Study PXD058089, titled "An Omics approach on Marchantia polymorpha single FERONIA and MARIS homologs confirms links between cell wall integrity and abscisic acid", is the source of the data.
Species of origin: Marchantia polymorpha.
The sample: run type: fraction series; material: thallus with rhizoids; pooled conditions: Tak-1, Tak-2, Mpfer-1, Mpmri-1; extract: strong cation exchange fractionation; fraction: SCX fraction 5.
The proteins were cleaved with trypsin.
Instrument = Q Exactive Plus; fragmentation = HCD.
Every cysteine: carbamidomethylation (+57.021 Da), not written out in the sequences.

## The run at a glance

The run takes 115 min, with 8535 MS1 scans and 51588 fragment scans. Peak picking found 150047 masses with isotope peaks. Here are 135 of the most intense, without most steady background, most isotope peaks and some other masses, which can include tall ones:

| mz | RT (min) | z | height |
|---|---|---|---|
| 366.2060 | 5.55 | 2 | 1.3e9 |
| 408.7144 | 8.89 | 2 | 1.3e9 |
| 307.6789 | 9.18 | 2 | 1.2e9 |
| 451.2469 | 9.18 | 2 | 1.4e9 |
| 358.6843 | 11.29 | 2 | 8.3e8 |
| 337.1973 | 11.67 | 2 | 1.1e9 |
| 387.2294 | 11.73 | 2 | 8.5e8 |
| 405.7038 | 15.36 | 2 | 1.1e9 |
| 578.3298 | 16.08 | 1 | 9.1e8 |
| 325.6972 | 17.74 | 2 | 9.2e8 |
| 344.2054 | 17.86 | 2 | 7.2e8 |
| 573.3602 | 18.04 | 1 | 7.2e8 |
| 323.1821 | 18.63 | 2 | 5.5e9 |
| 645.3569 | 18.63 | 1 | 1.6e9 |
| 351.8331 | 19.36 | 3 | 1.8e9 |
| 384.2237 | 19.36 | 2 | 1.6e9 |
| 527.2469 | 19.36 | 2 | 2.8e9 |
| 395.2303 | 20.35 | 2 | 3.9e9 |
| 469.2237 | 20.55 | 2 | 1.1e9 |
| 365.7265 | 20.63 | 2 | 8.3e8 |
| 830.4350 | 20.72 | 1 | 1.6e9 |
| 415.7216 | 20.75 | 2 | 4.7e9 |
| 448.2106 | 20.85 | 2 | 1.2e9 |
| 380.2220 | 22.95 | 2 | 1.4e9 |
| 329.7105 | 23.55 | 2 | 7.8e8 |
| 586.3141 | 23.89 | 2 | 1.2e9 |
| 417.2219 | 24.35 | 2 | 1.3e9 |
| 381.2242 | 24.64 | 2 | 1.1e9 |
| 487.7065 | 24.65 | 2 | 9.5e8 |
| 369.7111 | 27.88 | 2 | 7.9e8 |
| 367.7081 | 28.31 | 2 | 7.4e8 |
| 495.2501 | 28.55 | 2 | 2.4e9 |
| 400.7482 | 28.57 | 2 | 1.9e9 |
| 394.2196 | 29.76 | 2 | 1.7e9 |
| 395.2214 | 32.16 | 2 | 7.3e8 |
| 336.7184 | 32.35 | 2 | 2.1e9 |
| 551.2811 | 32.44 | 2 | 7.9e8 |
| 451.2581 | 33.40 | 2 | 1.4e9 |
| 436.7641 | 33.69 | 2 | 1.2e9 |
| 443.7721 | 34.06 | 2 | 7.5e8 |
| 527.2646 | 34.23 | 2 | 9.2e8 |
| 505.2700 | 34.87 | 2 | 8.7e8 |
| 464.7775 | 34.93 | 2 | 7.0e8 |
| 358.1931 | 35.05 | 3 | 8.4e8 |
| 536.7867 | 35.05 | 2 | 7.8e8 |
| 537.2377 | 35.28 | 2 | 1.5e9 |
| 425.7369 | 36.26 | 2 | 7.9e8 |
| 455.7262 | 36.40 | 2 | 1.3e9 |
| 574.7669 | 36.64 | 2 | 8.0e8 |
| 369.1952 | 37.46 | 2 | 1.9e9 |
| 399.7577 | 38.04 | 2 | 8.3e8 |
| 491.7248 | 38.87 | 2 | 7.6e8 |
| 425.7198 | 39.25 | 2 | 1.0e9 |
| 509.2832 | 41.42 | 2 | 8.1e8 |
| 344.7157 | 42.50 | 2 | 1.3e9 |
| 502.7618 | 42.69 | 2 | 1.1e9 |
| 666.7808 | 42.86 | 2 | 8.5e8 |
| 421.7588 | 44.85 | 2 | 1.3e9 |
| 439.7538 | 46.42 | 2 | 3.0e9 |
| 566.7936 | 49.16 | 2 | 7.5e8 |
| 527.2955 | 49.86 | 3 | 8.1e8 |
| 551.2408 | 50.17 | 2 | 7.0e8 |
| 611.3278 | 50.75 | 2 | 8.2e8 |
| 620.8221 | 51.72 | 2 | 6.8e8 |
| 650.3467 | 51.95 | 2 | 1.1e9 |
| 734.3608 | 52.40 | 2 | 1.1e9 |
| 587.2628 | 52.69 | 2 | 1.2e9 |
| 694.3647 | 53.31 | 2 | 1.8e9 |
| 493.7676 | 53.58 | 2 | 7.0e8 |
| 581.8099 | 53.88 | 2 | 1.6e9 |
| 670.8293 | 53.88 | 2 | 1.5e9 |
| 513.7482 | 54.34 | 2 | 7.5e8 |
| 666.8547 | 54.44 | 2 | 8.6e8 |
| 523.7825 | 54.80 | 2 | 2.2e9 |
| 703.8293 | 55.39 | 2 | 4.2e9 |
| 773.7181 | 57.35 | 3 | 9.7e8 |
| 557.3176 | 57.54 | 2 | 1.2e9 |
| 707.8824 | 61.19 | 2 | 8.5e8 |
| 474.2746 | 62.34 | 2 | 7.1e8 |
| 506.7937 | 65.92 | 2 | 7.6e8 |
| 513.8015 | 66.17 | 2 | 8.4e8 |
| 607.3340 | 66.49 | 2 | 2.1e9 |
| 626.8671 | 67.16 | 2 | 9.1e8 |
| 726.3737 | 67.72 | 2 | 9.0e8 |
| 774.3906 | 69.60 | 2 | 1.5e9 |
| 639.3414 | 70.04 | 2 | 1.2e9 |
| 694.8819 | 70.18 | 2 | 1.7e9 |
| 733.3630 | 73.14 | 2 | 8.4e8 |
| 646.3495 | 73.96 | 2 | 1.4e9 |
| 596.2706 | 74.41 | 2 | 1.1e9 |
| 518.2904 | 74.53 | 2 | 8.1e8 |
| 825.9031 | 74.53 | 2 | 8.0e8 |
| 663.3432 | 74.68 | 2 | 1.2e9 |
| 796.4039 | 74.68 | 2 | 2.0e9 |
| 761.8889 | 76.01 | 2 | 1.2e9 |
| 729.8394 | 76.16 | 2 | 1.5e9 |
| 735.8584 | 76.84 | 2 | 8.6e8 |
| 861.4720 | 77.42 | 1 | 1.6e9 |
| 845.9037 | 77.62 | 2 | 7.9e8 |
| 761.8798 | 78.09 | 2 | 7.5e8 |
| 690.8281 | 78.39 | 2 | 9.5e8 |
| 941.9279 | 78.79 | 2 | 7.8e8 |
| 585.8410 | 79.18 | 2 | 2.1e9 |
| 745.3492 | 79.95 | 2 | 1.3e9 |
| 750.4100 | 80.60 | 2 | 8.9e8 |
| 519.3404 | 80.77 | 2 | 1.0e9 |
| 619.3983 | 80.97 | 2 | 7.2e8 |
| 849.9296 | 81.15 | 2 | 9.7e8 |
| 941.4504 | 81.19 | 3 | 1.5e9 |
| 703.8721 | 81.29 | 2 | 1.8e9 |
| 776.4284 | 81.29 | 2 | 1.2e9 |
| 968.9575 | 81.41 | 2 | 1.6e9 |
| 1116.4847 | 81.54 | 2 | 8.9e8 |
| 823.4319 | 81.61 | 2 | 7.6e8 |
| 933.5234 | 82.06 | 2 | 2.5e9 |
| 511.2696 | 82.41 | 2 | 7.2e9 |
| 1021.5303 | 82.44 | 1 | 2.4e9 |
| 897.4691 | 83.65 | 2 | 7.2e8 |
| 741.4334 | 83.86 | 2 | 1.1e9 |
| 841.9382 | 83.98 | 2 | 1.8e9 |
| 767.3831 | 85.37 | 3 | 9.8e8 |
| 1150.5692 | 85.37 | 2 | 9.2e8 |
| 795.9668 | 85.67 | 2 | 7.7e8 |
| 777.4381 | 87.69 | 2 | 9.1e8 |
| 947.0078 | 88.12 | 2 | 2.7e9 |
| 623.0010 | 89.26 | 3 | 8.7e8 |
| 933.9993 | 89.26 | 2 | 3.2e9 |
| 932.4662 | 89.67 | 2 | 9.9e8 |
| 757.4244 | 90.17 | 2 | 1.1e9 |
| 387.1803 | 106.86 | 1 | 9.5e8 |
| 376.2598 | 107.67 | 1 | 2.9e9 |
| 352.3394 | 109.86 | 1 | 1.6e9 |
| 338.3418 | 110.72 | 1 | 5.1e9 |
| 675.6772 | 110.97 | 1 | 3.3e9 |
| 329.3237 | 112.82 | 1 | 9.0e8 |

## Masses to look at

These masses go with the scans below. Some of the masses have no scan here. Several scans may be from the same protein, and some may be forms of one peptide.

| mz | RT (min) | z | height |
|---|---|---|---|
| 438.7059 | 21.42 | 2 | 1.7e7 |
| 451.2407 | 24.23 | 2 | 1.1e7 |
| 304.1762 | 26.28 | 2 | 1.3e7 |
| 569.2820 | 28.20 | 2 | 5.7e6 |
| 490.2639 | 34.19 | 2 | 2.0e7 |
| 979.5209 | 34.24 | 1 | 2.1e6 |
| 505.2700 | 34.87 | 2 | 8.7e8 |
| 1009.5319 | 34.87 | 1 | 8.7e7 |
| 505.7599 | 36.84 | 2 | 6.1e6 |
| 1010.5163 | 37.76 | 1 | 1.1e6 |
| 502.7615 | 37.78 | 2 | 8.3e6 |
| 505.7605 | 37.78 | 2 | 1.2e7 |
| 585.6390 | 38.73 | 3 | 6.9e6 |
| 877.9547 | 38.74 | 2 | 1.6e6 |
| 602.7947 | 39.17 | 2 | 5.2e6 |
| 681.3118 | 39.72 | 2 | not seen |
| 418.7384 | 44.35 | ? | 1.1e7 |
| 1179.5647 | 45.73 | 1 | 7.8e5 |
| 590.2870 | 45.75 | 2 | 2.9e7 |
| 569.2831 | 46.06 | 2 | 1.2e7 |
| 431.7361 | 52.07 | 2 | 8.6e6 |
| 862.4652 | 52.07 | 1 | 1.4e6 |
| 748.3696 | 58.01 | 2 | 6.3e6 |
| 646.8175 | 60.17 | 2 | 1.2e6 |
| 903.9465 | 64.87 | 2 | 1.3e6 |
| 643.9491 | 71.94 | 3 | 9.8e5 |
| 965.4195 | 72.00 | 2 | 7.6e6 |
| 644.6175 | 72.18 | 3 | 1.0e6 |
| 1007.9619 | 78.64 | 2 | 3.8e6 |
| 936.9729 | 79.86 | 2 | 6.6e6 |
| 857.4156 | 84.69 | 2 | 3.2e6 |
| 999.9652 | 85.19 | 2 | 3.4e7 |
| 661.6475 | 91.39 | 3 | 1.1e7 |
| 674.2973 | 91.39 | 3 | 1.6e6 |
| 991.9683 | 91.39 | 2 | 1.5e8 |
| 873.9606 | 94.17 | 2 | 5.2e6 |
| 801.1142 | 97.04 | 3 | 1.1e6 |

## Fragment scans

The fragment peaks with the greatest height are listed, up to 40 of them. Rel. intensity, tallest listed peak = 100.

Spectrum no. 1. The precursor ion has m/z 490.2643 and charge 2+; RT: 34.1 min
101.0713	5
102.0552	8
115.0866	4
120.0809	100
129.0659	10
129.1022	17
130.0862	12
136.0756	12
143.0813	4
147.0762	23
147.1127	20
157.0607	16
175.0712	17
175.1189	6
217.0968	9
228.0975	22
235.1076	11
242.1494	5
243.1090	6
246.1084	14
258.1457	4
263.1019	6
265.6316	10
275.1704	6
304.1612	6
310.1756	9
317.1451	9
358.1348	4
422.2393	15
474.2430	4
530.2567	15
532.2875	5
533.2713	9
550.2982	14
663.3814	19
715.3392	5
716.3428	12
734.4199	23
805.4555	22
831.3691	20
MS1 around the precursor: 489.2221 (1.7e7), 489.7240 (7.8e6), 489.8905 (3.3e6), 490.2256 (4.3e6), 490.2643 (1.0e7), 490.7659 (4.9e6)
Candidates:
1. SSAAIQFQK [0.99]
Explained peaks: 101.0713 imm Q; 115.0866 int AA-CO; 120.0809 imm F; 129.1022 y1-H2O; 130.0862 y1-NH3; 143.0813 int AA; 147.0762 a2; 147.1127 y1; 157.0607 b2-H2O; 175.0712 b2; 228.0975 b3-H2O; 242.1494 int IQ; 246.1084 b3; 258.1457 y2-NH3; 275.1704 y2; 317.1451 b4; 422.2393 y3; 532.2875 y4-H2O; 533.2713 y4-NH3; 550.2982 y4; 663.3814 y5; 734.4199 y6; 805.4555 y7

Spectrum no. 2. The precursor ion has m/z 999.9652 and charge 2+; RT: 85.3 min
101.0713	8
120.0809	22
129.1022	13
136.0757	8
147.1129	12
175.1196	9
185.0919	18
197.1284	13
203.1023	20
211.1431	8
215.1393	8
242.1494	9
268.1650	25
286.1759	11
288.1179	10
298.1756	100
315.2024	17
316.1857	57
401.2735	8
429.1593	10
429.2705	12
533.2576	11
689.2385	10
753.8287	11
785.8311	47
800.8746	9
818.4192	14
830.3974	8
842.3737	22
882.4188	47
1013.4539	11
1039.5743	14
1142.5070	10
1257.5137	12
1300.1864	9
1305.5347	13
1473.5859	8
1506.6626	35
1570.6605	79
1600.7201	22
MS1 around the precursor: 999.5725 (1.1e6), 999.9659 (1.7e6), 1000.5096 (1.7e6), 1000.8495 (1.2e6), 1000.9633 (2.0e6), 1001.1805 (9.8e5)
Candidates:
1. TTILPSEDEMPAMM[Oxidation]AAFK [0.55]
2. TTILPSEDEMPAM[Oxidation]MAAFK [0.45]
Explained peaks for the first candidate: 120.0809 imm F; 129.1022 y1-H2O; 147.1129 y1; 185.0919 b2-H2O; 197.1284 int TI-H2O; 203.1023 b2; 211.1431 int LP; 215.1393 int TI; 298.1756 b3-H2O; 316.1857 b3; 401.2735 a4; 429.1593 int PSED; 429.2705 b4; 689.2385 int PSEDEM; 753.8287 y14-CH4SO(2+); 785.8311 y14(2+); 818.4192 y8-CH4SO; 842.3737 y15(2+); 882.4188 y8; 1013.4539 y9; 1142.5070 y10; 1473.5859 y13; 1506.6626 y14-CH4SO; 1570.6605 y14

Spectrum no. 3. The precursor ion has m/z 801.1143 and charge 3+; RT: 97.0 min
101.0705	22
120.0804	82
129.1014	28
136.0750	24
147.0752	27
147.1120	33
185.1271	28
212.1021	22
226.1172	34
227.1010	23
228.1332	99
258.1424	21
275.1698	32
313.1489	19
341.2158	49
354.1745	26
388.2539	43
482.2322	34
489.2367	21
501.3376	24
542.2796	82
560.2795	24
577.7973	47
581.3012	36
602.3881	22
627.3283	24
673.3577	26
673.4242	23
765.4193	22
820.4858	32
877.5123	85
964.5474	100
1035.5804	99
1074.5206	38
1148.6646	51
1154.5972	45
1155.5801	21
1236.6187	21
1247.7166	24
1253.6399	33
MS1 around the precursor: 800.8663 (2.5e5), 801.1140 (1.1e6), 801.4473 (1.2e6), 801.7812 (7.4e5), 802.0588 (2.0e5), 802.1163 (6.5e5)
Candidates:
1. INIFNAPQQGAVIASGFATIIQK [0.99]
Explained peaks: 101.0705 imm Q; 120.0804 imm F; 129.1014 y1-H2O; 147.1120 y1; 185.1271 int IA; 226.1172 int PQ; 228.1332 b2; 258.1424 y2-NH3; 275.1698 y2; 341.2158 b3; 354.1745 int PQQ; 388.2539 y3; 482.2322 int PQQGA; 501.3376 y4; 581.3012 int PQQGAV; 602.3881 y5; 673.3577 b6; 673.4242 y6; 820.4858 y7; 877.5123 y8; 964.5474 y9; 1035.5804 y10; 1148.6646 y11; 1154.5972 b11; 1236.6187 b12-NH3; 1247.7166 y12; 1253.6399 b12

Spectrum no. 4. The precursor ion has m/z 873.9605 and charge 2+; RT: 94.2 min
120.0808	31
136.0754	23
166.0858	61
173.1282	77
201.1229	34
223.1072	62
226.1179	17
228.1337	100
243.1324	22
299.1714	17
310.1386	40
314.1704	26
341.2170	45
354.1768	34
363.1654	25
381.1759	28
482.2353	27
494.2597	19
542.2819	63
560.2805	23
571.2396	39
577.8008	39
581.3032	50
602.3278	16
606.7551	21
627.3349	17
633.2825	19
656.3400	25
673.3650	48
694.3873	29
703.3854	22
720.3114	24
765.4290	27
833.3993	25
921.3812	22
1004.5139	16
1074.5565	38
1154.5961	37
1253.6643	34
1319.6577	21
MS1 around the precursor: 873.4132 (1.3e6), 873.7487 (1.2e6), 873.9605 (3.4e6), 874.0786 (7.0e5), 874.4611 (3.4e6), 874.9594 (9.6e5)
Relative to scan 3, this peptide measures about 654.41 Da lighter. The peaks in common include that scan's b2, b3, b6, b11 and b12. Shifted by that mass: scan 3's y9 to 310.1386 (y3 here), y10 to 381.1759 (y4 here), y11 to 494.2597 (y5 here).
Candidates:
1. INIFNAPQQGAVIASGF [0.99]
Explained peaks: 120.0808 imm F; 166.0858 y1; 223.1072 y2; 226.1179 int PQ; 228.1337 b2; 310.1386 y3; 341.2170 b3; 354.1768 int PQQ; 363.1654 y4-H2O; 381.1759 y4; 482.2353 int PQQGA; 494.2597 y5; 581.3032 int PQQGAV; 602.3278 b5; 656.3400 b6-NH3; 673.3650 b6; 1074.5565 y11; 1154.5961 b11; 1253.6643 b12

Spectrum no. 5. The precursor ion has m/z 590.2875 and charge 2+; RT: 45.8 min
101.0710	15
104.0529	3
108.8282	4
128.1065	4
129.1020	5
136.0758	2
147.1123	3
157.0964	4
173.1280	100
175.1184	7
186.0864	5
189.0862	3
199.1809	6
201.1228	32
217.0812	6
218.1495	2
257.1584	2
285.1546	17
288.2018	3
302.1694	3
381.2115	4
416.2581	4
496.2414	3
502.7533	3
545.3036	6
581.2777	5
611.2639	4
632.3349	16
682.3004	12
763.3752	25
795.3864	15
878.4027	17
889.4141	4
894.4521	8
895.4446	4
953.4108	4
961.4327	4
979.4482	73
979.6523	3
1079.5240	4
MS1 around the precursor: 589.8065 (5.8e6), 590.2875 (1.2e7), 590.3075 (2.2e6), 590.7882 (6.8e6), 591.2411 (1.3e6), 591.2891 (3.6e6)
Candidates:
1. TVTDMSEQLR [0.99]
Explained peaks: 101.0710 imm Q; 104.0529 imm M; 173.1280 a2; 175.1184 y1; 189.0862 int TD-CO; 201.1228 b2; 217.0812 int TD; 288.2018 y2; 302.1694 b3; 416.2581 y3; 545.3036 y4; 581.2777 p-H2O(2+); 632.3349 y5; 763.3752 y6; 878.4027 y7; 961.4327 y8-H2O; 979.4482 y8
Further peaks fit a co-eluting peptide: VGQVLADDYAK (2+, m/z 589.81): 147.1123 y1; 157.0964 b2; 218.1495 y2; 285.1546 b3; 381.2115 y3; 496.2414 y4; 611.2639 y5; 682.3004 y6; 795.3864 y7; 894.4521 y8

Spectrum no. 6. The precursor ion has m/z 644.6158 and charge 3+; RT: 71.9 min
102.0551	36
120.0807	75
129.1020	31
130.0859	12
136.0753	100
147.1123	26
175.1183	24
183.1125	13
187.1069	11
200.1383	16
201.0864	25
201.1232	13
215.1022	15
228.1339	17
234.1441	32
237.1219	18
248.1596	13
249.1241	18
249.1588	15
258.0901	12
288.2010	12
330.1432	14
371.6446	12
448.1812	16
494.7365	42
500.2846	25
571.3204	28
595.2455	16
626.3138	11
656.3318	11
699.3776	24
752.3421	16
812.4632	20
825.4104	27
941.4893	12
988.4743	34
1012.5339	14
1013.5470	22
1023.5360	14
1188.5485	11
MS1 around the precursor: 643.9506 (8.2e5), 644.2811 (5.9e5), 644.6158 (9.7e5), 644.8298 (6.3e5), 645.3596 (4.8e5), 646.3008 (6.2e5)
Candidates:
1. FNDAFM[Oxidation]AEYSNQYVSK via the M+2 peak [0.90]
Explained peaks: 102.0551 imm E; 120.0807 imm F; 129.1020 y1-H2O; 130.0859 y1-NH3; 136.0753 imm Y; 147.1123 y1; 187.1069 int VS; 201.0864 int AE; 234.1441 y2; 448.1812 b4; 494.7365 y8(2+); 595.2455 b5; 825.4104 y7; 988.4743 y8; 1188.5485 y10

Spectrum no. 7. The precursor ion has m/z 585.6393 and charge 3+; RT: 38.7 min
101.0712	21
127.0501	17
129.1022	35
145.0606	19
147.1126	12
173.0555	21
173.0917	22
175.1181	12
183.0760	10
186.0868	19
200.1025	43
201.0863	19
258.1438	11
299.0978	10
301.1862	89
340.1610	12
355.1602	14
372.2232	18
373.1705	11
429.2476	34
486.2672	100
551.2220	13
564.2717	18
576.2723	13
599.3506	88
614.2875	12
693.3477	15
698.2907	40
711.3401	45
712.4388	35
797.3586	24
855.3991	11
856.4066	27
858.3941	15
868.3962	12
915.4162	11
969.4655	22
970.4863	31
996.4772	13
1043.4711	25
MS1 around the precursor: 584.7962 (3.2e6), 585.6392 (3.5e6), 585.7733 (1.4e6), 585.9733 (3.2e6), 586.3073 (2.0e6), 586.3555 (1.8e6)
Candidates:
1. GDSGLKDGQGQIIGPGQK [0.90]
Explained peaks: 101.0712 imm Q; 129.1022 y1-H2O; 145.0606 a2; 147.1126 y1; 173.0555 b2; 258.1438 y2-NH3; 299.0978 b4-H2O; 340.1610 int GPGQ; 373.1705 int DSGL; 429.2476 y4; 486.2672 y5; 599.3506 y6; 712.4388 y7; 858.3941 b9; 915.4162 b10; 1043.4711 b11

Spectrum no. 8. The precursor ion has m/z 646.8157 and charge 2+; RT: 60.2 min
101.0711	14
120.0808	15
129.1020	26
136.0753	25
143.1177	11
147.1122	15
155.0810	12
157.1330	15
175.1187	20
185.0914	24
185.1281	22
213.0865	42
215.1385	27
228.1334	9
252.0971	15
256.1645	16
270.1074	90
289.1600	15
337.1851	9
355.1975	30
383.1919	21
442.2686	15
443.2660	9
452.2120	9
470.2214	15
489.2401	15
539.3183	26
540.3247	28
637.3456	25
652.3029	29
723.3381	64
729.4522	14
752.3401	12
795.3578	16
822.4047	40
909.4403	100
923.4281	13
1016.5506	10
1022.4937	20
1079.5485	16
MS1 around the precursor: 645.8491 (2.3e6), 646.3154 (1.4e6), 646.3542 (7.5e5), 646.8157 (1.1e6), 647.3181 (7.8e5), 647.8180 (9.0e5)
Candidates:
1. DPGLSVAYAEGGR via the M+1 peak [0.90]
Explained peaks: 136.0753 imm Y; 155.0810 int PG; 175.1187 y1; 185.0914 a2; 213.0865 b2; 252.0971 b3-H2O; 270.1074 b3; 289.1600 y3; 355.1975 a4; 383.1919 b4; 452.2120 b5-H2O; 470.2214 b5; 489.2401 y5; 652.3029 y6; 723.3381 y7; 822.4047 y8; 909.4403 y9; 1079.5485 y11

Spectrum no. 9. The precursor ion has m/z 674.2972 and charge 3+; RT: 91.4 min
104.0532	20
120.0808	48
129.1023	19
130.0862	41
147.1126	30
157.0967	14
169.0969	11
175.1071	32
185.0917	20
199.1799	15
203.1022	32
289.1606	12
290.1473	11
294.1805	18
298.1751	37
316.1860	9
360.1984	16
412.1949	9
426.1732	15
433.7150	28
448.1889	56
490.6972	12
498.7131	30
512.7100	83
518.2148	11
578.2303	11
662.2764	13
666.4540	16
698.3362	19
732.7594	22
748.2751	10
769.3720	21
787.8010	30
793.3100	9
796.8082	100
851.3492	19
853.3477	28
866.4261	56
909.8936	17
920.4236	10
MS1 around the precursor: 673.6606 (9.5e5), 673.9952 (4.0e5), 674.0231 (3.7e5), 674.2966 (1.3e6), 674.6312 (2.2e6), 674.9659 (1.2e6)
Candidates:
1. TTILPSEDEMPAMMAAFK with a calcium ion in place of two protons (+37.947 Da); the site is not settled [0.90]
Explained peaks: 104.0532 imm M; 120.0808 imm F; 129.1023 y1-H2O; 130.0862 y1-NH3; 147.1126 y1; 169.0969 int PA; 175.1071 a2; 185.0917 b2-H2O; 203.1022 b2; 290.1473 int AAF; 294.1805 y2; 298.1751 b3-H2O; 316.1860 b3; 433.7150 y8(2+); 698.3362 y6; 748.2751 y13(2+); 769.3720 y7; 787.8010 y14-H2O(2+); 796.8082 y14(2+); 853.3477 y15(2+); 866.4261 y8; 909.8936 y16(2+)

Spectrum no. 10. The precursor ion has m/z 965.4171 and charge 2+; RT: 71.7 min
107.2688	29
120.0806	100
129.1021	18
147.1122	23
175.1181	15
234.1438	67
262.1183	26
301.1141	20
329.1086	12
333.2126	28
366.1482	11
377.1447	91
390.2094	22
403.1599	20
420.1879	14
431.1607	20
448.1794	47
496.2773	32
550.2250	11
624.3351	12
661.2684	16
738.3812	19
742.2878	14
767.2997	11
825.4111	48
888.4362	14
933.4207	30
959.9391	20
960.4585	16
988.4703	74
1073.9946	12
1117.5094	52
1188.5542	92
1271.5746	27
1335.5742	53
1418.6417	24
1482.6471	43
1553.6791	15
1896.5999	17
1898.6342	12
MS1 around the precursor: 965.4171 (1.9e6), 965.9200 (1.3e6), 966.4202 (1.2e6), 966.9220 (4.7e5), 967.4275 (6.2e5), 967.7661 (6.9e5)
Candidates:
1. FNDAFM[Oxidation]AEYSNQYVSK [0.99]
Explained peaks: 120.0806 imm F; 129.1021 y1-H2O; 147.1122 y1; 234.1438 y2; 262.1183 b2; 301.1141 int NDA; 333.2126 y3; 366.1482 int AFM[Oxidation]; 377.1447 b3; 420.1879 a4; 431.1607 b4-NH3; 448.1794 b4; 496.2773 y4; 624.3351 y5; 738.3812 y6; 742.2878 b6; 825.4111 y7; 933.4207 p-CH4SO(2+); 988.4703 y8; 1117.5094 y9; 1188.5542 y10; 1335.5742 y11; 1482.6471 y12; 1553.6791 y13

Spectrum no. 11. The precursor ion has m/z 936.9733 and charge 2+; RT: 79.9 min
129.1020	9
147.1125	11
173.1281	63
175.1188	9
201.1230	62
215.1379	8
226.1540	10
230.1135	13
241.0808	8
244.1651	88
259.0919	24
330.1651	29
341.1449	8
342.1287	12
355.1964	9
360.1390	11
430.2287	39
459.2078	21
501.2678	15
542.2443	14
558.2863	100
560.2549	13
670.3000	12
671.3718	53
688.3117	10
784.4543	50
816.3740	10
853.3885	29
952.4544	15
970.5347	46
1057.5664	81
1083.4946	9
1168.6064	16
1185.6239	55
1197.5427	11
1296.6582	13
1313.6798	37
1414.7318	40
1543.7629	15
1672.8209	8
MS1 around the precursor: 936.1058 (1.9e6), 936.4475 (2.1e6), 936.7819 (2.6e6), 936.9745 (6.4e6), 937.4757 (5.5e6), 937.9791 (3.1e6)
Candidates:
1. SLEETQQSWLLGAGEPK [0.99]
Explained peaks: 129.1020 y1-H2O; 147.1125 y1; 173.1281 a2; 201.1230 b2; 226.1540 y2-H2O; 230.1135 int TQ; 241.0808 int EE-H2O; 244.1651 y2; 259.0919 int EE; 330.1651 b3; 342.1287 int EET-H2O; 355.1964 y3-H2O; 360.1390 int EET; 430.2287 y4; 459.2078 b4; 501.2678 y5; 542.2443 b5-H2O; 558.2863 y6; 560.2549 b5; 670.3000 b6-H2O; 671.3718 y7; 688.3117 b6; 784.4543 y8; 816.3740 b7; 970.5347 y9; 1057.5664 y10; 1168.6064 y11-NH3; 1185.6239 y11; 1296.6582 y12-NH3; 1313.6798 y12; 1414.7318 y13; 1543.7629 y14; 1672.8209 y15

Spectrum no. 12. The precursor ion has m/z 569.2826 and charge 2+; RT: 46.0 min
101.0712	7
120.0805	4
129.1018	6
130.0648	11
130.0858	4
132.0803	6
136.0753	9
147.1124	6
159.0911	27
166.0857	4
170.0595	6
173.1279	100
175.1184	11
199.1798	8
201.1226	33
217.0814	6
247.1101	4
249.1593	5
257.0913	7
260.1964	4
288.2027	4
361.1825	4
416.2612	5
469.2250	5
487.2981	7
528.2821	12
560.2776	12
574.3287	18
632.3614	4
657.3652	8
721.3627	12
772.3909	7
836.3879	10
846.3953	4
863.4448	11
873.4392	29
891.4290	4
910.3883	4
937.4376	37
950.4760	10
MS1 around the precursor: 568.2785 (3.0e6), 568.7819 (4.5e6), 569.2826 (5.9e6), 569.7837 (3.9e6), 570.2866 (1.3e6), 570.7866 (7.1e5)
Candidates:
1. TVTDM[Oxidation]SAQLR [0.99]
Explained peaks: 101.0712 imm Q; 173.1279 a2; 175.1184 y1; 201.1226 b2; 217.0814 int TD; 288.2027 y2; 361.1825 y6(2+); 416.2612 y3; 469.2250 y8(2+); 487.2981 y4; 560.2776 p-H2O(2+); 574.3287 y5; 657.3652 y6-CH4SO; 721.3627 y6; 772.3909 y7-CH4SO; 836.3879 y7; 873.4392 y8-CH4SO; 937.4376 y8

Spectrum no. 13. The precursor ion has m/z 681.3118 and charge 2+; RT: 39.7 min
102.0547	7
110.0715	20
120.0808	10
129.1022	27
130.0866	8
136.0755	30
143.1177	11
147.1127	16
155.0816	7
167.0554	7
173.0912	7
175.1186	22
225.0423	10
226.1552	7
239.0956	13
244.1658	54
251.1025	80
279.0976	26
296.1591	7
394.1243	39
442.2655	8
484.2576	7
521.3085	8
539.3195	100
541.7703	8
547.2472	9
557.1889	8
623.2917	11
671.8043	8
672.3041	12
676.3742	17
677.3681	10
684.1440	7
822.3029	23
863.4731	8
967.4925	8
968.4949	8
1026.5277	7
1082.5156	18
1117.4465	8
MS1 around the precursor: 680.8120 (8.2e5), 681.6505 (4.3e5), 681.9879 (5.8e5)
Candidates:
1. DYDYQHPPTPK via the M+1 peak [0.99]
Explained peaks: 110.0715 imm H; 129.1022 y1-H2O; 130.0866 y1-NH3; 136.0755 imm Y; 147.1127 y1; 226.1552 y2-H2O; 244.1658 y2; 251.1025 a2; 279.0976 b2; 296.1591 int PPT; 394.1243 b3; 442.2655 y4; 484.2576 y8(2+); 521.3085 y5-H2O; 539.3195 y5; 541.7703 y9(2+); 557.1889 b4; 623.2917 y10(2+); 671.8043 p-H2O(2+); 672.3041 p-NH3(2+); 676.3742 y6; 822.3029 b6; 967.4925 y8; 968.4949 y8+i; 1082.5156 y9; 1117.4465 b9

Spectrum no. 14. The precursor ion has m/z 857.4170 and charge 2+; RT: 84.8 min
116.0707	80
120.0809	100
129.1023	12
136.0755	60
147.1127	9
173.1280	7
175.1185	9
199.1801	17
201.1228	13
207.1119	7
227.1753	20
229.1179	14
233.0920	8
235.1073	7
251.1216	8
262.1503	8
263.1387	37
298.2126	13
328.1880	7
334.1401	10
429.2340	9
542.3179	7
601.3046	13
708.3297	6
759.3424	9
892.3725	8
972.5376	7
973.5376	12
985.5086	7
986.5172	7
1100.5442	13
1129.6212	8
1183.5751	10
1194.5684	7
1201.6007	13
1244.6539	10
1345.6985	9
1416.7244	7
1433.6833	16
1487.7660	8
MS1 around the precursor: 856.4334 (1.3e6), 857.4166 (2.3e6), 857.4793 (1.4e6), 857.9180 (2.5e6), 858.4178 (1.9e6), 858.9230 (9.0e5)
Candidates:
1. LDVTLKDAEDTYSFP [0.99]
Explained peaks: 116.0707 y1; 120.0809 imm F; 136.0755 imm Y; 201.1228 a2; 207.1119 int SF-CO; 229.1179 b2; 235.1073 int SF; 263.1387 y2; 328.1880 b3; 429.2340 b4; 542.3179 b5; 601.3046 b11(2+); 985.5086 b9; 986.5172 b9+i; 1100.5442 b10; 1183.5751 b11-H2O; 1201.6007 b11; 1433.6833 b13-H2O

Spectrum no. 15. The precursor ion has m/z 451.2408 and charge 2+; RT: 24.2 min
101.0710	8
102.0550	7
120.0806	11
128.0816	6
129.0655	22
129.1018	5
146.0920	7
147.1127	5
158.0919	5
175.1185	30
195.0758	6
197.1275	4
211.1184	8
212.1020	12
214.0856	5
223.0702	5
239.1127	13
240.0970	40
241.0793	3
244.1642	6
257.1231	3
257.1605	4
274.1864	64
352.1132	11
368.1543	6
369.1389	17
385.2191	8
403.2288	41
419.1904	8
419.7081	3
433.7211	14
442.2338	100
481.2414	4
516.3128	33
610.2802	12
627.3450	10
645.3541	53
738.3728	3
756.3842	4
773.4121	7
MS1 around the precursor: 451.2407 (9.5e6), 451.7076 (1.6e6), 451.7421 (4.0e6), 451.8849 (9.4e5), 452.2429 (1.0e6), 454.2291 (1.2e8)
Candidates:
1. QQELEVR [0.99]
Explained peaks: 101.0710 a1; 102.0550 imm E; 158.0919 y1-NH3; 175.1185 y1; 239.1127 b2-H2O; 240.0970 b2-NH3; 257.1231 b2; 257.1605 y2-NH3; 274.1864 y2; 368.1543 b3-H2O; 369.1389 b3-NH3; 385.2191 y3-H2O; 403.2288 y3; 442.2338 p-H2O(2+); 481.2414 b4-H2O; 516.3128 y4; 610.2802 b5-H2O; 627.3450 y5-H2O; 645.3541 y5; 756.3842 y6-NH3; 773.4121 y6

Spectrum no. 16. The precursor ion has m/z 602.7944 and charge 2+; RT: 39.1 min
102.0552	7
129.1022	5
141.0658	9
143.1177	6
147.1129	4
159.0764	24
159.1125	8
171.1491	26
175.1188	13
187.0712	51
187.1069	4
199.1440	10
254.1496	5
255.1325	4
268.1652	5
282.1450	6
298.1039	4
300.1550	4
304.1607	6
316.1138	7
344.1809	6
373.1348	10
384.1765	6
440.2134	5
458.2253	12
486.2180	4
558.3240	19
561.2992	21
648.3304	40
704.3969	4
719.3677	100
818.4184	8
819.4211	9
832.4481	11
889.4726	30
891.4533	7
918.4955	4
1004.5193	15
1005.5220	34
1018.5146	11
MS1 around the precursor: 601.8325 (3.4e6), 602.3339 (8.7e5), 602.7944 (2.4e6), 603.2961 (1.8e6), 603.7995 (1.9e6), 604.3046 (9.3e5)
Candidates:
1. GEEGIASGSLER [0.99]
Explained peaks: 102.0552 imm E; 159.0764 a2; 175.1188 y1; 187.0712 b2; 282.1450 int EGI-H2O; 298.1039 b3-H2O; 300.1550 int EGI; 304.1607 y2; 316.1138 b3; 373.1348 b4; 458.2253 a5; 486.2180 b5; 561.2992 y5; 648.3304 y6; 719.3677 y7; 832.4481 y8; 889.4726 y9; 1018.5146 y10

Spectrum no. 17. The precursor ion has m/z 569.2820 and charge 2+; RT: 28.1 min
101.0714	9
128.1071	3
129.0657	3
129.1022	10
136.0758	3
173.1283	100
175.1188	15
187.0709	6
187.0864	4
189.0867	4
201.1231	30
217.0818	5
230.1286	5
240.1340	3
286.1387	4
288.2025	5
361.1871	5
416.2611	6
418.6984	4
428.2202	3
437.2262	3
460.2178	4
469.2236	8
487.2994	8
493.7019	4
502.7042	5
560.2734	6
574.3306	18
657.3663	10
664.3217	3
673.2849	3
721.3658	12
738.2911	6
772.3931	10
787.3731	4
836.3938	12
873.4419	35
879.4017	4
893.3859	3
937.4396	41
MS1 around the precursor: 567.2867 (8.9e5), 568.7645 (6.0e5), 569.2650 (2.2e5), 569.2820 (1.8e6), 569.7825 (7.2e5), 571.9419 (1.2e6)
The same precursor as scan 12, but 18 min earlier. Recurring here: that scan's y3, y4, y5, y6, y6(2+), y7, y8 and y8(2+).
Candidates:
1. TVTDM[Oxidation]SAQLR [0.99]
Explained peaks: 101.0714 imm Q; 173.1283 a2; 175.1188 y1; 189.0867 int TD-CO; 201.1231 b2; 217.0818 int TD; 288.2025 y2; 361.1871 y6(2+); 416.2611 y3; 418.6984 y7(2+); 437.2262 y8-CH4SO(2+); 460.2178 y8-H2O(2+); 469.2236 y8(2+); 487.2994 y4; 560.2734 p-H2O(2+); 574.3306 y5; 657.3663 y6-CH4SO; 721.3658 y6; 772.3931 y7-CH4SO; 836.3938 y7; 873.4419 y8-CH4SO; 937.4396 y8

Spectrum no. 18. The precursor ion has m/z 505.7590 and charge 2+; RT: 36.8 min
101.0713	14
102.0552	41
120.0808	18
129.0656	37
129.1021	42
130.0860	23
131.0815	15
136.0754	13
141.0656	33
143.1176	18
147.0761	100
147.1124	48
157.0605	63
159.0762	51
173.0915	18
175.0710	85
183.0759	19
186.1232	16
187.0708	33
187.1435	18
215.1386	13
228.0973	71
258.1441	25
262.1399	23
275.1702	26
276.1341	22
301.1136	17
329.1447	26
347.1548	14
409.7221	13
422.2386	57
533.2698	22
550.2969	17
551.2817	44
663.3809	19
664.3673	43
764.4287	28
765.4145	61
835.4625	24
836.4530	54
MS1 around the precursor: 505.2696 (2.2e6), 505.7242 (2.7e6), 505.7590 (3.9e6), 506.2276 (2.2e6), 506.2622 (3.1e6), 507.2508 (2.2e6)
Candidates:
1. SSATIQ[Deamidated]FQK [0.95]
Explained peaks: 101.0713 imm Q; 120.0808 imm F; 129.1021 y1-H2O; 130.0860 y1-NH3; 131.0815 int SA-CO; 141.0656 int SA-H2O; 147.0761 a2; 147.1124 y1; 157.0605 b2-H2O; 159.0762 int SA; 173.0915 int AT; 175.0710 b2; 187.1435 int TI-CO; 215.1386 int TI; 228.0973 b3-H2O; 258.1441 y2-NH3; 275.1702 y2; 276.1341 int FQ; 329.1447 b4-H2O; 347.1548 b4; 409.7221 y7-H2O(2+); 422.2386 y3; 533.2698 y4-H2O; 551.2817 y4; 664.3673 y5; 765.4145 y6; 836.4530 y7

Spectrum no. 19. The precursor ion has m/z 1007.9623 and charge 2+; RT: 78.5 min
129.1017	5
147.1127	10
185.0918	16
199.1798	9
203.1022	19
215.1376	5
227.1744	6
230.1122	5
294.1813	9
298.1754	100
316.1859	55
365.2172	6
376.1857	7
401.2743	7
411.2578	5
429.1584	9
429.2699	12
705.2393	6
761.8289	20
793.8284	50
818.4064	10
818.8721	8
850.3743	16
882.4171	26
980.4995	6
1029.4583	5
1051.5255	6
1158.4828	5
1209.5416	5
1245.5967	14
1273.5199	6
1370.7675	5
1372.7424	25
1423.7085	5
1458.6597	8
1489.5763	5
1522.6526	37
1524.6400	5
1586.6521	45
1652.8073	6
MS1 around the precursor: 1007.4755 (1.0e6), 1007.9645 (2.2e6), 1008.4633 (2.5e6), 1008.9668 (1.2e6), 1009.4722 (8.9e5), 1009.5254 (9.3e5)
Against scan 9, the neutral mass is about 5.96 Da lighter. Shared peaks include that scan's b2, b3, y1 and y2. Moved by the same mass, divided by the ion's charge: that scan's y14(2+) to 793.8284, y15(2+) to 850.3743.
Candidates:
1. TTILPSEDEM[Oxidation]PAM[Oxidation]MAAFK [0.50]
2. TTILPSEDEM[Oxidation]PAMM[Oxidation]AAFK [0.45]
Explained peaks for the first candidate: 129.1017 y1-H2O; 147.1127 y1; 185.0918 b2-H2O; 199.1798 int IL-CO; 203.1022 b2; 215.1376 int TI; 227.1744 int IL; 294.1813 y2; 298.1754 b3-H2O; 316.1859 b3; 365.2172 y3; 401.2743 a4; 411.2578 b4-H2O; 429.1584 int PSED; 429.2699 b4; 705.2393 int PSEDEM[Oxidation]; 761.8289 y14-CH4SO(2+); 793.8284 y14(2+); 850.3743 y15(2+); 882.4171 y8; 1029.4583 y9; 1158.4828 y10; 1273.5199 y11; 1522.6526 y14-CH4SO; 1586.6521 y14

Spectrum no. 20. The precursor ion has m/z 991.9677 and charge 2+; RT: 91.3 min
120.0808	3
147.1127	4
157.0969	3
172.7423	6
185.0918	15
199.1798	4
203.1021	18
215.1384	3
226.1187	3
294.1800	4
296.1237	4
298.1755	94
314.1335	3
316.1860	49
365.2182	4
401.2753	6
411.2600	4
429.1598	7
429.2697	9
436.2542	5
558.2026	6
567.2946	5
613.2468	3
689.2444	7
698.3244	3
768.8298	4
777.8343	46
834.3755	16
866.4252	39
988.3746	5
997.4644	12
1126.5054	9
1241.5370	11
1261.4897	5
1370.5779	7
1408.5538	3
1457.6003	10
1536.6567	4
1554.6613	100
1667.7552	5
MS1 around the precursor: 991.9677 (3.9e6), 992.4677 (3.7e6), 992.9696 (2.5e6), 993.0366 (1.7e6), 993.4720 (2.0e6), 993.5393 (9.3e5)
Relative to scan 9, the neutral mass is about 37.95 Da lighter. The peaks in common include that scan's b2, b3, y1, y2 and y8. Moved by the same mass, divided by the ion's charge: scan 9's y14(2+) to 777.8343, y15(2+) to 834.3755.
Candidates:
1. TTILPSEDEMPAMMAAFK [0.99]
Explained peaks: 120.0808 imm F; 147.1127 y1; 185.0918 b2-H2O; 203.1021 b2; 215.1384 int TI; 294.1800 y2; 296.1237 int PSE-H2O; 298.1755 b3-H2O; 314.1335 int PSE; 316.1860 b3; 365.2182 y3; 401.2753 a4; 411.2600 b4-H2O; 429.1598 int PSED; 429.2697 b4; 436.2542 y4; 558.2026 int PSEDE; 567.2946 y5; 689.2444 int PSEDEM; 768.8298 y14-H2O(2+); 777.8343 y14(2+); 834.3755 y15(2+); 866.4252 y8; 997.4644 y9; 1126.5054 y10; 1241.5370 y11; 1370.5779 y12; 1457.6003 y13; 1536.6567 y14-H2O; 1554.6613 y14; 1667.7552 y15

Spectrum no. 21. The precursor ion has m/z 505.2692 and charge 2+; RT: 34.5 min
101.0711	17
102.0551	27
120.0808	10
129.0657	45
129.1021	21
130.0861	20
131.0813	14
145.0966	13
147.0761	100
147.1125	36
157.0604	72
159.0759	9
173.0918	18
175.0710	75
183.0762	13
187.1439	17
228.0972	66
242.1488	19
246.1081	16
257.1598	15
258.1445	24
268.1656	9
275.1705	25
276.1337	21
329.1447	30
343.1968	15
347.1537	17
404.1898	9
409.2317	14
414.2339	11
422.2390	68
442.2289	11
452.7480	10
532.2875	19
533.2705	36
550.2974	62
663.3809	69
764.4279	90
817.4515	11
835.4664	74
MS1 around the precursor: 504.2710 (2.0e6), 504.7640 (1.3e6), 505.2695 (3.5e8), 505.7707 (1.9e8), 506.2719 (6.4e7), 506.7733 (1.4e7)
Compared with scan 18, this peptide measures about 0.98 Da lighter. Shared peaks include that scan's b2, b4, y1, y2 and y3. Moved by the same mass: that scan's y4 to 550.2974, y5 to 663.3809, y6 to 764.4279, y7 to 835.4664.
Candidates:
1. SSATIQFQK [0.99]
Explained peaks: 101.0711 imm Q; 120.0808 imm F; 129.1021 y1-H2O; 130.0861 y1-NH3; 131.0813 int SA-CO; 145.0966 int AT-CO; 147.0761 a2; 147.1125 y1; 157.0604 b2-H2O; 159.0759 int SA; 173.0918 int AT; 175.0710 b2; 228.0972 b3-H2O; 242.1488 int IQ; 246.1081 b3; 257.1598 y2-H2O; 258.1445 y2-NH3; 275.1705 y2; 276.1337 int QF; 329.1447 b4-H2O; 343.1968 int TIQ; 347.1537 b4; 404.1898 int QFQ; 409.2317 y7-H2O(2+); 414.2339 int ATIQ; 422.2390 y3; 442.2289 b5-H2O; 452.7480 y8-H2O(2+); 532.2875 y4-H2O; 533.2705 y4-NH3; 550.2974 y4; 663.3809 y5; 764.4279 y6; 817.4515 y7-H2O; 835.4664 y7

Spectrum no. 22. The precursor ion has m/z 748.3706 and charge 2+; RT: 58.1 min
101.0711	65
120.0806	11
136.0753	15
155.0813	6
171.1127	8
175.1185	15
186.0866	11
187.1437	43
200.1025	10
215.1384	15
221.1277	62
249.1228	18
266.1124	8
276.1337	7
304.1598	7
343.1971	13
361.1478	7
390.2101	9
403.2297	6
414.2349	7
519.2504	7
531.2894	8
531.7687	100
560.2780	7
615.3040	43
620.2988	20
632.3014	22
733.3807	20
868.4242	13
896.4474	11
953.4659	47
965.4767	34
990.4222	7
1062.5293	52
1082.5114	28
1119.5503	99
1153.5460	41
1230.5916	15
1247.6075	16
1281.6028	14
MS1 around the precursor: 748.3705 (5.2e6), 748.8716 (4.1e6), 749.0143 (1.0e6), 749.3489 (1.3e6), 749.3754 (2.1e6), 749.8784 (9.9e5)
Candidates:
1. TLQAEGYLTESQR [0.99]
Explained peaks: 101.0711 imm Q; 136.0753 imm Y; 175.1185 y1; 187.1437 a2; 215.1384 b2; 343.1971 b3; 390.2101 y3; 414.2349 b4; 519.2504 y4; 620.2988 y5; 632.3014 y11-H2O(2+); 733.3807 y6; 896.4474 y7; 953.4659 y8; 1082.5114 y9; 1153.5460 y10; 1281.6028 y11

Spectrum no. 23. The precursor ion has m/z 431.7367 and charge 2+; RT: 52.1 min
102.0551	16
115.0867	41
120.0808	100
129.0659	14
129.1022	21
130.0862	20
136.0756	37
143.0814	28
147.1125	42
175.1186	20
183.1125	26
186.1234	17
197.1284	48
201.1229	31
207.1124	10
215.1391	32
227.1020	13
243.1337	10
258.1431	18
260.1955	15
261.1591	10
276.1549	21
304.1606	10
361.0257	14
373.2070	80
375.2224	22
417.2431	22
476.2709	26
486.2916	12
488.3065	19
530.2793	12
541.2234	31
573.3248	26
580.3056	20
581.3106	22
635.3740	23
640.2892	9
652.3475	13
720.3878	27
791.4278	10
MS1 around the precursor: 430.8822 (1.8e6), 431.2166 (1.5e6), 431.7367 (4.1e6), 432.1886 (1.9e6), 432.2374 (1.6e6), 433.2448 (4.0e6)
Candidates:
1. AAFSLPEK [0.99]
Explained peaks: 102.0551 imm E; 115.0867 a2; 120.0808 imm F; 129.1022 y1-H2O; 130.0862 y1-NH3; 143.0814 b2; 147.1125 y1; 183.1125 int SL-H2O; 201.1229 int SL; 227.1020 int PE; 258.1431 y2-H2O; 276.1549 y2; 373.2070 y3; 486.2916 y4; 573.3248 y5; 720.3878 y6; 791.4278 y7

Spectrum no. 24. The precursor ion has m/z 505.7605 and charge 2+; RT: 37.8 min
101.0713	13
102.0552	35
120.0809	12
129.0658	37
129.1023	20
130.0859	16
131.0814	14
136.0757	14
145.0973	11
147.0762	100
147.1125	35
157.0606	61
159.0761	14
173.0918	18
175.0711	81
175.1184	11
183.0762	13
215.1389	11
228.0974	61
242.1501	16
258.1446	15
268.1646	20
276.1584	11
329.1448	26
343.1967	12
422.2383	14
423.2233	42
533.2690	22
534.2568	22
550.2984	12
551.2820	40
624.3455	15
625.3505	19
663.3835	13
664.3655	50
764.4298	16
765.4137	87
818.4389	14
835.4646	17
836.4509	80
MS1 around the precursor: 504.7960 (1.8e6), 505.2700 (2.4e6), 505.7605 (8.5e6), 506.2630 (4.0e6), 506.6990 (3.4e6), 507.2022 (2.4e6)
The same precursor as scan 18. A modification may sit on another residue here, which would move the fragments between the two sites. Shared peaks include scan 18's b2, y1, y4, y5, y6 and y7.
Candidates:
1. SSATIQFQ[Deamidated]K [0.98]
Explained peaks: 101.0713 imm Q; 120.0809 imm F; 129.1023 y1-H2O; 130.0859 y1-NH3; 131.0814 int SA-CO; 145.0973 int AT-CO; 147.0762 a2; 147.1125 y1; 157.0606 b2-H2O; 159.0761 int SA; 173.0918 int AT; 175.0711 b2; 215.1389 int TI; 228.0974 b3-H2O; 242.1501 int IQ; 258.1446 y2-H2O; 276.1584 y2; 329.1448 b4-H2O; 343.1967 int TIQ; 423.2233 y3; 533.2690 y4-H2O; 534.2568 y4-NH3; 551.2820 y4; 664.3655 y5; 765.4137 y6; 818.4389 y7-H2O; 836.4509 y7

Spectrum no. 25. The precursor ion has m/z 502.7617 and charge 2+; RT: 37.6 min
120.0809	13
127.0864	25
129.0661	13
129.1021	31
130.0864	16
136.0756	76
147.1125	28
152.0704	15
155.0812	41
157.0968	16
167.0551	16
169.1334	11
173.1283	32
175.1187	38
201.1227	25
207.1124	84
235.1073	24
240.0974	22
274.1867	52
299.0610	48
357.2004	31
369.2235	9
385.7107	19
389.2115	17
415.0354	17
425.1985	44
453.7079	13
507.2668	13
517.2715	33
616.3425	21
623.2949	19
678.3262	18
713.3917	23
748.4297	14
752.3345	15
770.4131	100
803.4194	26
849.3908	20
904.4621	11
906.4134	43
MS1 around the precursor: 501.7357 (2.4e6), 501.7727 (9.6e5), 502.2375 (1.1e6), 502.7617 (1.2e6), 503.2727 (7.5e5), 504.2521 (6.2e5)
Candidates:
1. AYGPVQDVR [0.99]
Explained peaks: 127.0864 int GP-CO; 136.0756 imm Y; 155.0812 int GP; 175.1187 y1; 207.1124 a2; 235.1073 b2; 274.1867 y2; 357.2004 y6(2+); 385.7107 y7(2+); 389.2115 y3; 517.2715 y4; 616.3425 y5; 713.3917 y6; 770.4131 y7

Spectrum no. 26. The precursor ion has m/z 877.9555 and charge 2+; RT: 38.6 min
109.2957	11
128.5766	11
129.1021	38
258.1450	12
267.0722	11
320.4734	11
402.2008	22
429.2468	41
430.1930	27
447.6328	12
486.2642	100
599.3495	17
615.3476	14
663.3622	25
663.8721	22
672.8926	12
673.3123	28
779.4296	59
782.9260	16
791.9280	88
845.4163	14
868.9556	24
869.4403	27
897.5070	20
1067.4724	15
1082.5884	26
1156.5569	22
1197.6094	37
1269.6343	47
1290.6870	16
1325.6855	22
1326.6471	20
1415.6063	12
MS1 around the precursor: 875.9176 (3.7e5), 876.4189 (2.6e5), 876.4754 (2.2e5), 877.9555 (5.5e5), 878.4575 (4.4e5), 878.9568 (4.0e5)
Same neutral mass as scan 7, in a different charge state and at about the same time. Shared peaks include scan 7's y4, y5 and y6.
Candidates:
1. GDSGLKDGQGQIIGPGQK [0.90]
Explained peaks: 129.1021 y1-H2O; 258.1450 y2-NH3; 429.2468 y4; 430.1930 b5; 486.2642 y5; 599.3495 y6; 663.3622 y13(2+); 673.3123 b7; 782.9260 y16-H2O(2+); 791.9280 y16(2+); 868.9556 p-H2O(2+); 869.4403 p-NH3(2+); 897.5070 y9; 1082.5884 y11; 1156.5569 b12; 1197.6094 y12; 1269.6343 b13; 1326.6471 b14

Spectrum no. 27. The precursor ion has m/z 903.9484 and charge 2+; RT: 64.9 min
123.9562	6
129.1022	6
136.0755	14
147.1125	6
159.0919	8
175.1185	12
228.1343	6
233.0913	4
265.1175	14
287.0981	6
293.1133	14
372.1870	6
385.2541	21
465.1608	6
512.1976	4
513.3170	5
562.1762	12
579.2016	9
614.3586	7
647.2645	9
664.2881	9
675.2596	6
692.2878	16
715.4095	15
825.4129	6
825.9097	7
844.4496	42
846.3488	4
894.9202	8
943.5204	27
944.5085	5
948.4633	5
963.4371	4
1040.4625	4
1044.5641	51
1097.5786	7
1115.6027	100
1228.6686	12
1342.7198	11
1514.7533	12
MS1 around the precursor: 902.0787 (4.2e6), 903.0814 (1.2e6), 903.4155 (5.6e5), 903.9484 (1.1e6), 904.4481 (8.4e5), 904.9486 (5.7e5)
Candidates:
1. YEGDNIATVETTQPIR [0.99]
Explained peaks: 136.0755 imm Y; 175.1185 y1; 228.1343 int NI; 265.1175 a2; 287.0981 int GDN; 293.1133 b2; 385.2541 y3; 465.1608 b4; 513.3170 y4; 562.1762 b5-NH3; 579.2016 b5; 614.3586 y5; 664.2881 a6; 675.2596 b6-NH3; 692.2878 b6; 715.4095 y6; 844.4496 y7; 846.3488 b8-H2O; 943.5204 y8; 963.4371 b9; 1044.5641 y9; 1097.5786 y10-H2O; 1115.6027 y10; 1342.7198 y12

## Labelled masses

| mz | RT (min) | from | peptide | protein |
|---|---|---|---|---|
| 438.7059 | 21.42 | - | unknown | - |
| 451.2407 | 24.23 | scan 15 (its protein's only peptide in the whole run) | QQELEVR | DEAD-box RNA helicase (A0A176W4I0) (rests on one peptide) |
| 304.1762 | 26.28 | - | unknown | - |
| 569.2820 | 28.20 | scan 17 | TVTDM[Oxidation]SAQLR | Uncharacterized protein (A0AAF6B7L0) |
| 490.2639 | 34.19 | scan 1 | SSAAIQFQK | a variant or close relative of Uncharacterized protein (A0AAF6B7L0) |
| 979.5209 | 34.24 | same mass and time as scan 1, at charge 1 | SSAAIQFQK | a variant or close relative of Uncharacterized protein (A0AAF6B7L0) |
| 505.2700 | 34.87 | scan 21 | SSATIQFQK | Uncharacterized protein (A0AAF6B7L0) |
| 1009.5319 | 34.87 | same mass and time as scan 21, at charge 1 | SSATIQFQK | Uncharacterized protein (A0AAF6B7L0) |
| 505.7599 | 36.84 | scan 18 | SSATIQ[Deamidated]FQK | Uncharacterized protein (A0AAF6B7L0) |
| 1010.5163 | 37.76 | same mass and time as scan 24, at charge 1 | SSATIQFQ[Deamidated]K | Uncharacterized protein (A0AAF6B7L0) |
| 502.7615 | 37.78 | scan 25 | AYGPVQDVR | C3H1-type domain-containing protein (A0A176WE42) |
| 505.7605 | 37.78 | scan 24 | SSATIQFQ[Deamidated]K | Uncharacterized protein (A0AAF6B7L0) |
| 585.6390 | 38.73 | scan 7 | GDSGLKDGQGQIIGPGQK | Endoglucanase (A0A176W4R4) |
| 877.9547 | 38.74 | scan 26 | GDSGLKDGQGQIIGPGQK | Endoglucanase (A0A176W4R4) |
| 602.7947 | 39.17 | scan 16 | GEEGIASGSLER | C3H1-type domain-containing protein (A0A176WE42) |
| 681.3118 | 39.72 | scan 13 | DYDYQHPPTPK via the M+1 peak | C3H1-type domain-containing protein (A0A176WE42) |
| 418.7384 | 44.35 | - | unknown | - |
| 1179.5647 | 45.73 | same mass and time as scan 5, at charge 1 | TVTDMSEQLR | a variant or close relative of Uncharacterized protein (A0AAF6B7L0) |
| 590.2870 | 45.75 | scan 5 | TVTDMSEQLR | a variant or close relative of Uncharacterized protein (A0AAF6B7L0) |
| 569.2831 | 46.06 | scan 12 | TVTDM[Oxidation]SAQLR | Uncharacterized protein (A0AAF6B7L0) |
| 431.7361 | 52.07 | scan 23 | AAFSLPEK | C3H1-type domain-containing protein (A0A176WE42) |
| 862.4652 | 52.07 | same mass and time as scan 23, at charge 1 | AAFSLPEK | C3H1-type domain-containing protein (A0A176WE42) |
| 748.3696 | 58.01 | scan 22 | TLQAEGYLTESQR | C3H1-type domain-containing protein (A0A176WE42) |
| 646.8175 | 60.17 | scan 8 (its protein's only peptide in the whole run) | DPGLSVAYAEGGR via the M+1 peak | Senescence regulator (A0A176VLC8) (rests on one peptide) |
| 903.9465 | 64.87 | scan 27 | YEGDNIATVETTQPIR | Malectin-like domain-containing protein (A0A176VSB2) |
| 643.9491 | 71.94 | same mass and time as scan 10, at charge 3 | FNDAFM[Oxidation]AEYSNQYVSK | Aminotransferase class I/classII large domain-containing protein (A0A176WKI5) |
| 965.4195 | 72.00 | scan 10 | FNDAFM[Oxidation]AEYSNQYVSK | Aminotransferase class I/classII large domain-containing protein (A0A176WKI5) |
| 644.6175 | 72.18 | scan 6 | FNDAFM[Oxidation]AEYSNQYVSK via the M+2 peak | Aminotransferase class I/classII large domain-containing protein (A0A176WKI5) |
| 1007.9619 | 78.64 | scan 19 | TTILPSEDEM[Oxidation]PAM[Oxidation]MAAFK (site uncertain) | Aminotransferase class I/classII large domain-containing protein (A0A176WKI5) |
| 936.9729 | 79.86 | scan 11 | SLEETQQSWLLGAGEPK | Endoglucanase (A0A176W4R4) |
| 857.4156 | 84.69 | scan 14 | LDVTLKDAEDTYSFP | Uncharacterized protein (A0AAF6B7L0) |
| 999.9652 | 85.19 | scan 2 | TTILPSEDEMPAMM[Oxidation]AAFK (site uncertain) | Aminotransferase class I/classII large domain-containing protein (A0A176WKI5) |
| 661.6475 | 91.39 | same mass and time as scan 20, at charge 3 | TTILPSEDEMPAMMAAFK | Aminotransferase class I/classII large domain-containing protein (A0A176WKI5) |
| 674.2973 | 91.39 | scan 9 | TTILPSEDEMPAMMAAFK with a calcium ion in place of two protons (+37.947 Da); the site is not settled | Aminotransferase class I/classII large domain-containing protein (A0A176WKI5) |
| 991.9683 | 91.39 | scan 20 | TTILPSEDEMPAMMAAFK | Aminotransferase class I/classII large domain-containing protein (A0A176WKI5) |
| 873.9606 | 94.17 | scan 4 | INIFNAPQQGAVIASGF | Uncharacterized protein (A0AAF6B7L0) |
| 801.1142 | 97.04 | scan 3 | INIFNAPQQGAVIASGFATIIQK | Uncharacterized protein (A0AAF6B7L0) |

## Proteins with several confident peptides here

- Scans 1, 3, 4, 5, 12, 14, 17, 18, 21 and 24: 7 peptides of Uncharacterized protein (Mp_4g07930, A0AAF6B7L0) or of its close relatives.
- Scans 2, 6, 9, 10, 19 and 20: 2 peptides of Aminotransferase class I/classII large domain-containing protein (AXG93_4689s1670, A0A176WKI5). These scans cover residues 446-463 and 465-480 of its 481 residues.
- Scans 7, 11 and 26: 2 peptides of Endoglucanase (AXG93_3911s1370, A0A176W4R4). These scans cover residues 34-50 and 133-150 of its 620 residues.
- Scans 13, 16, 22, 23 and 25: 5 peptides of C3H1-type domain-containing protein (AXG93_3943s1020, A0A176WE42). These scans cover residues 553-564, 596-608, 699-707, 779-789 and 943-950 of its 979 residues.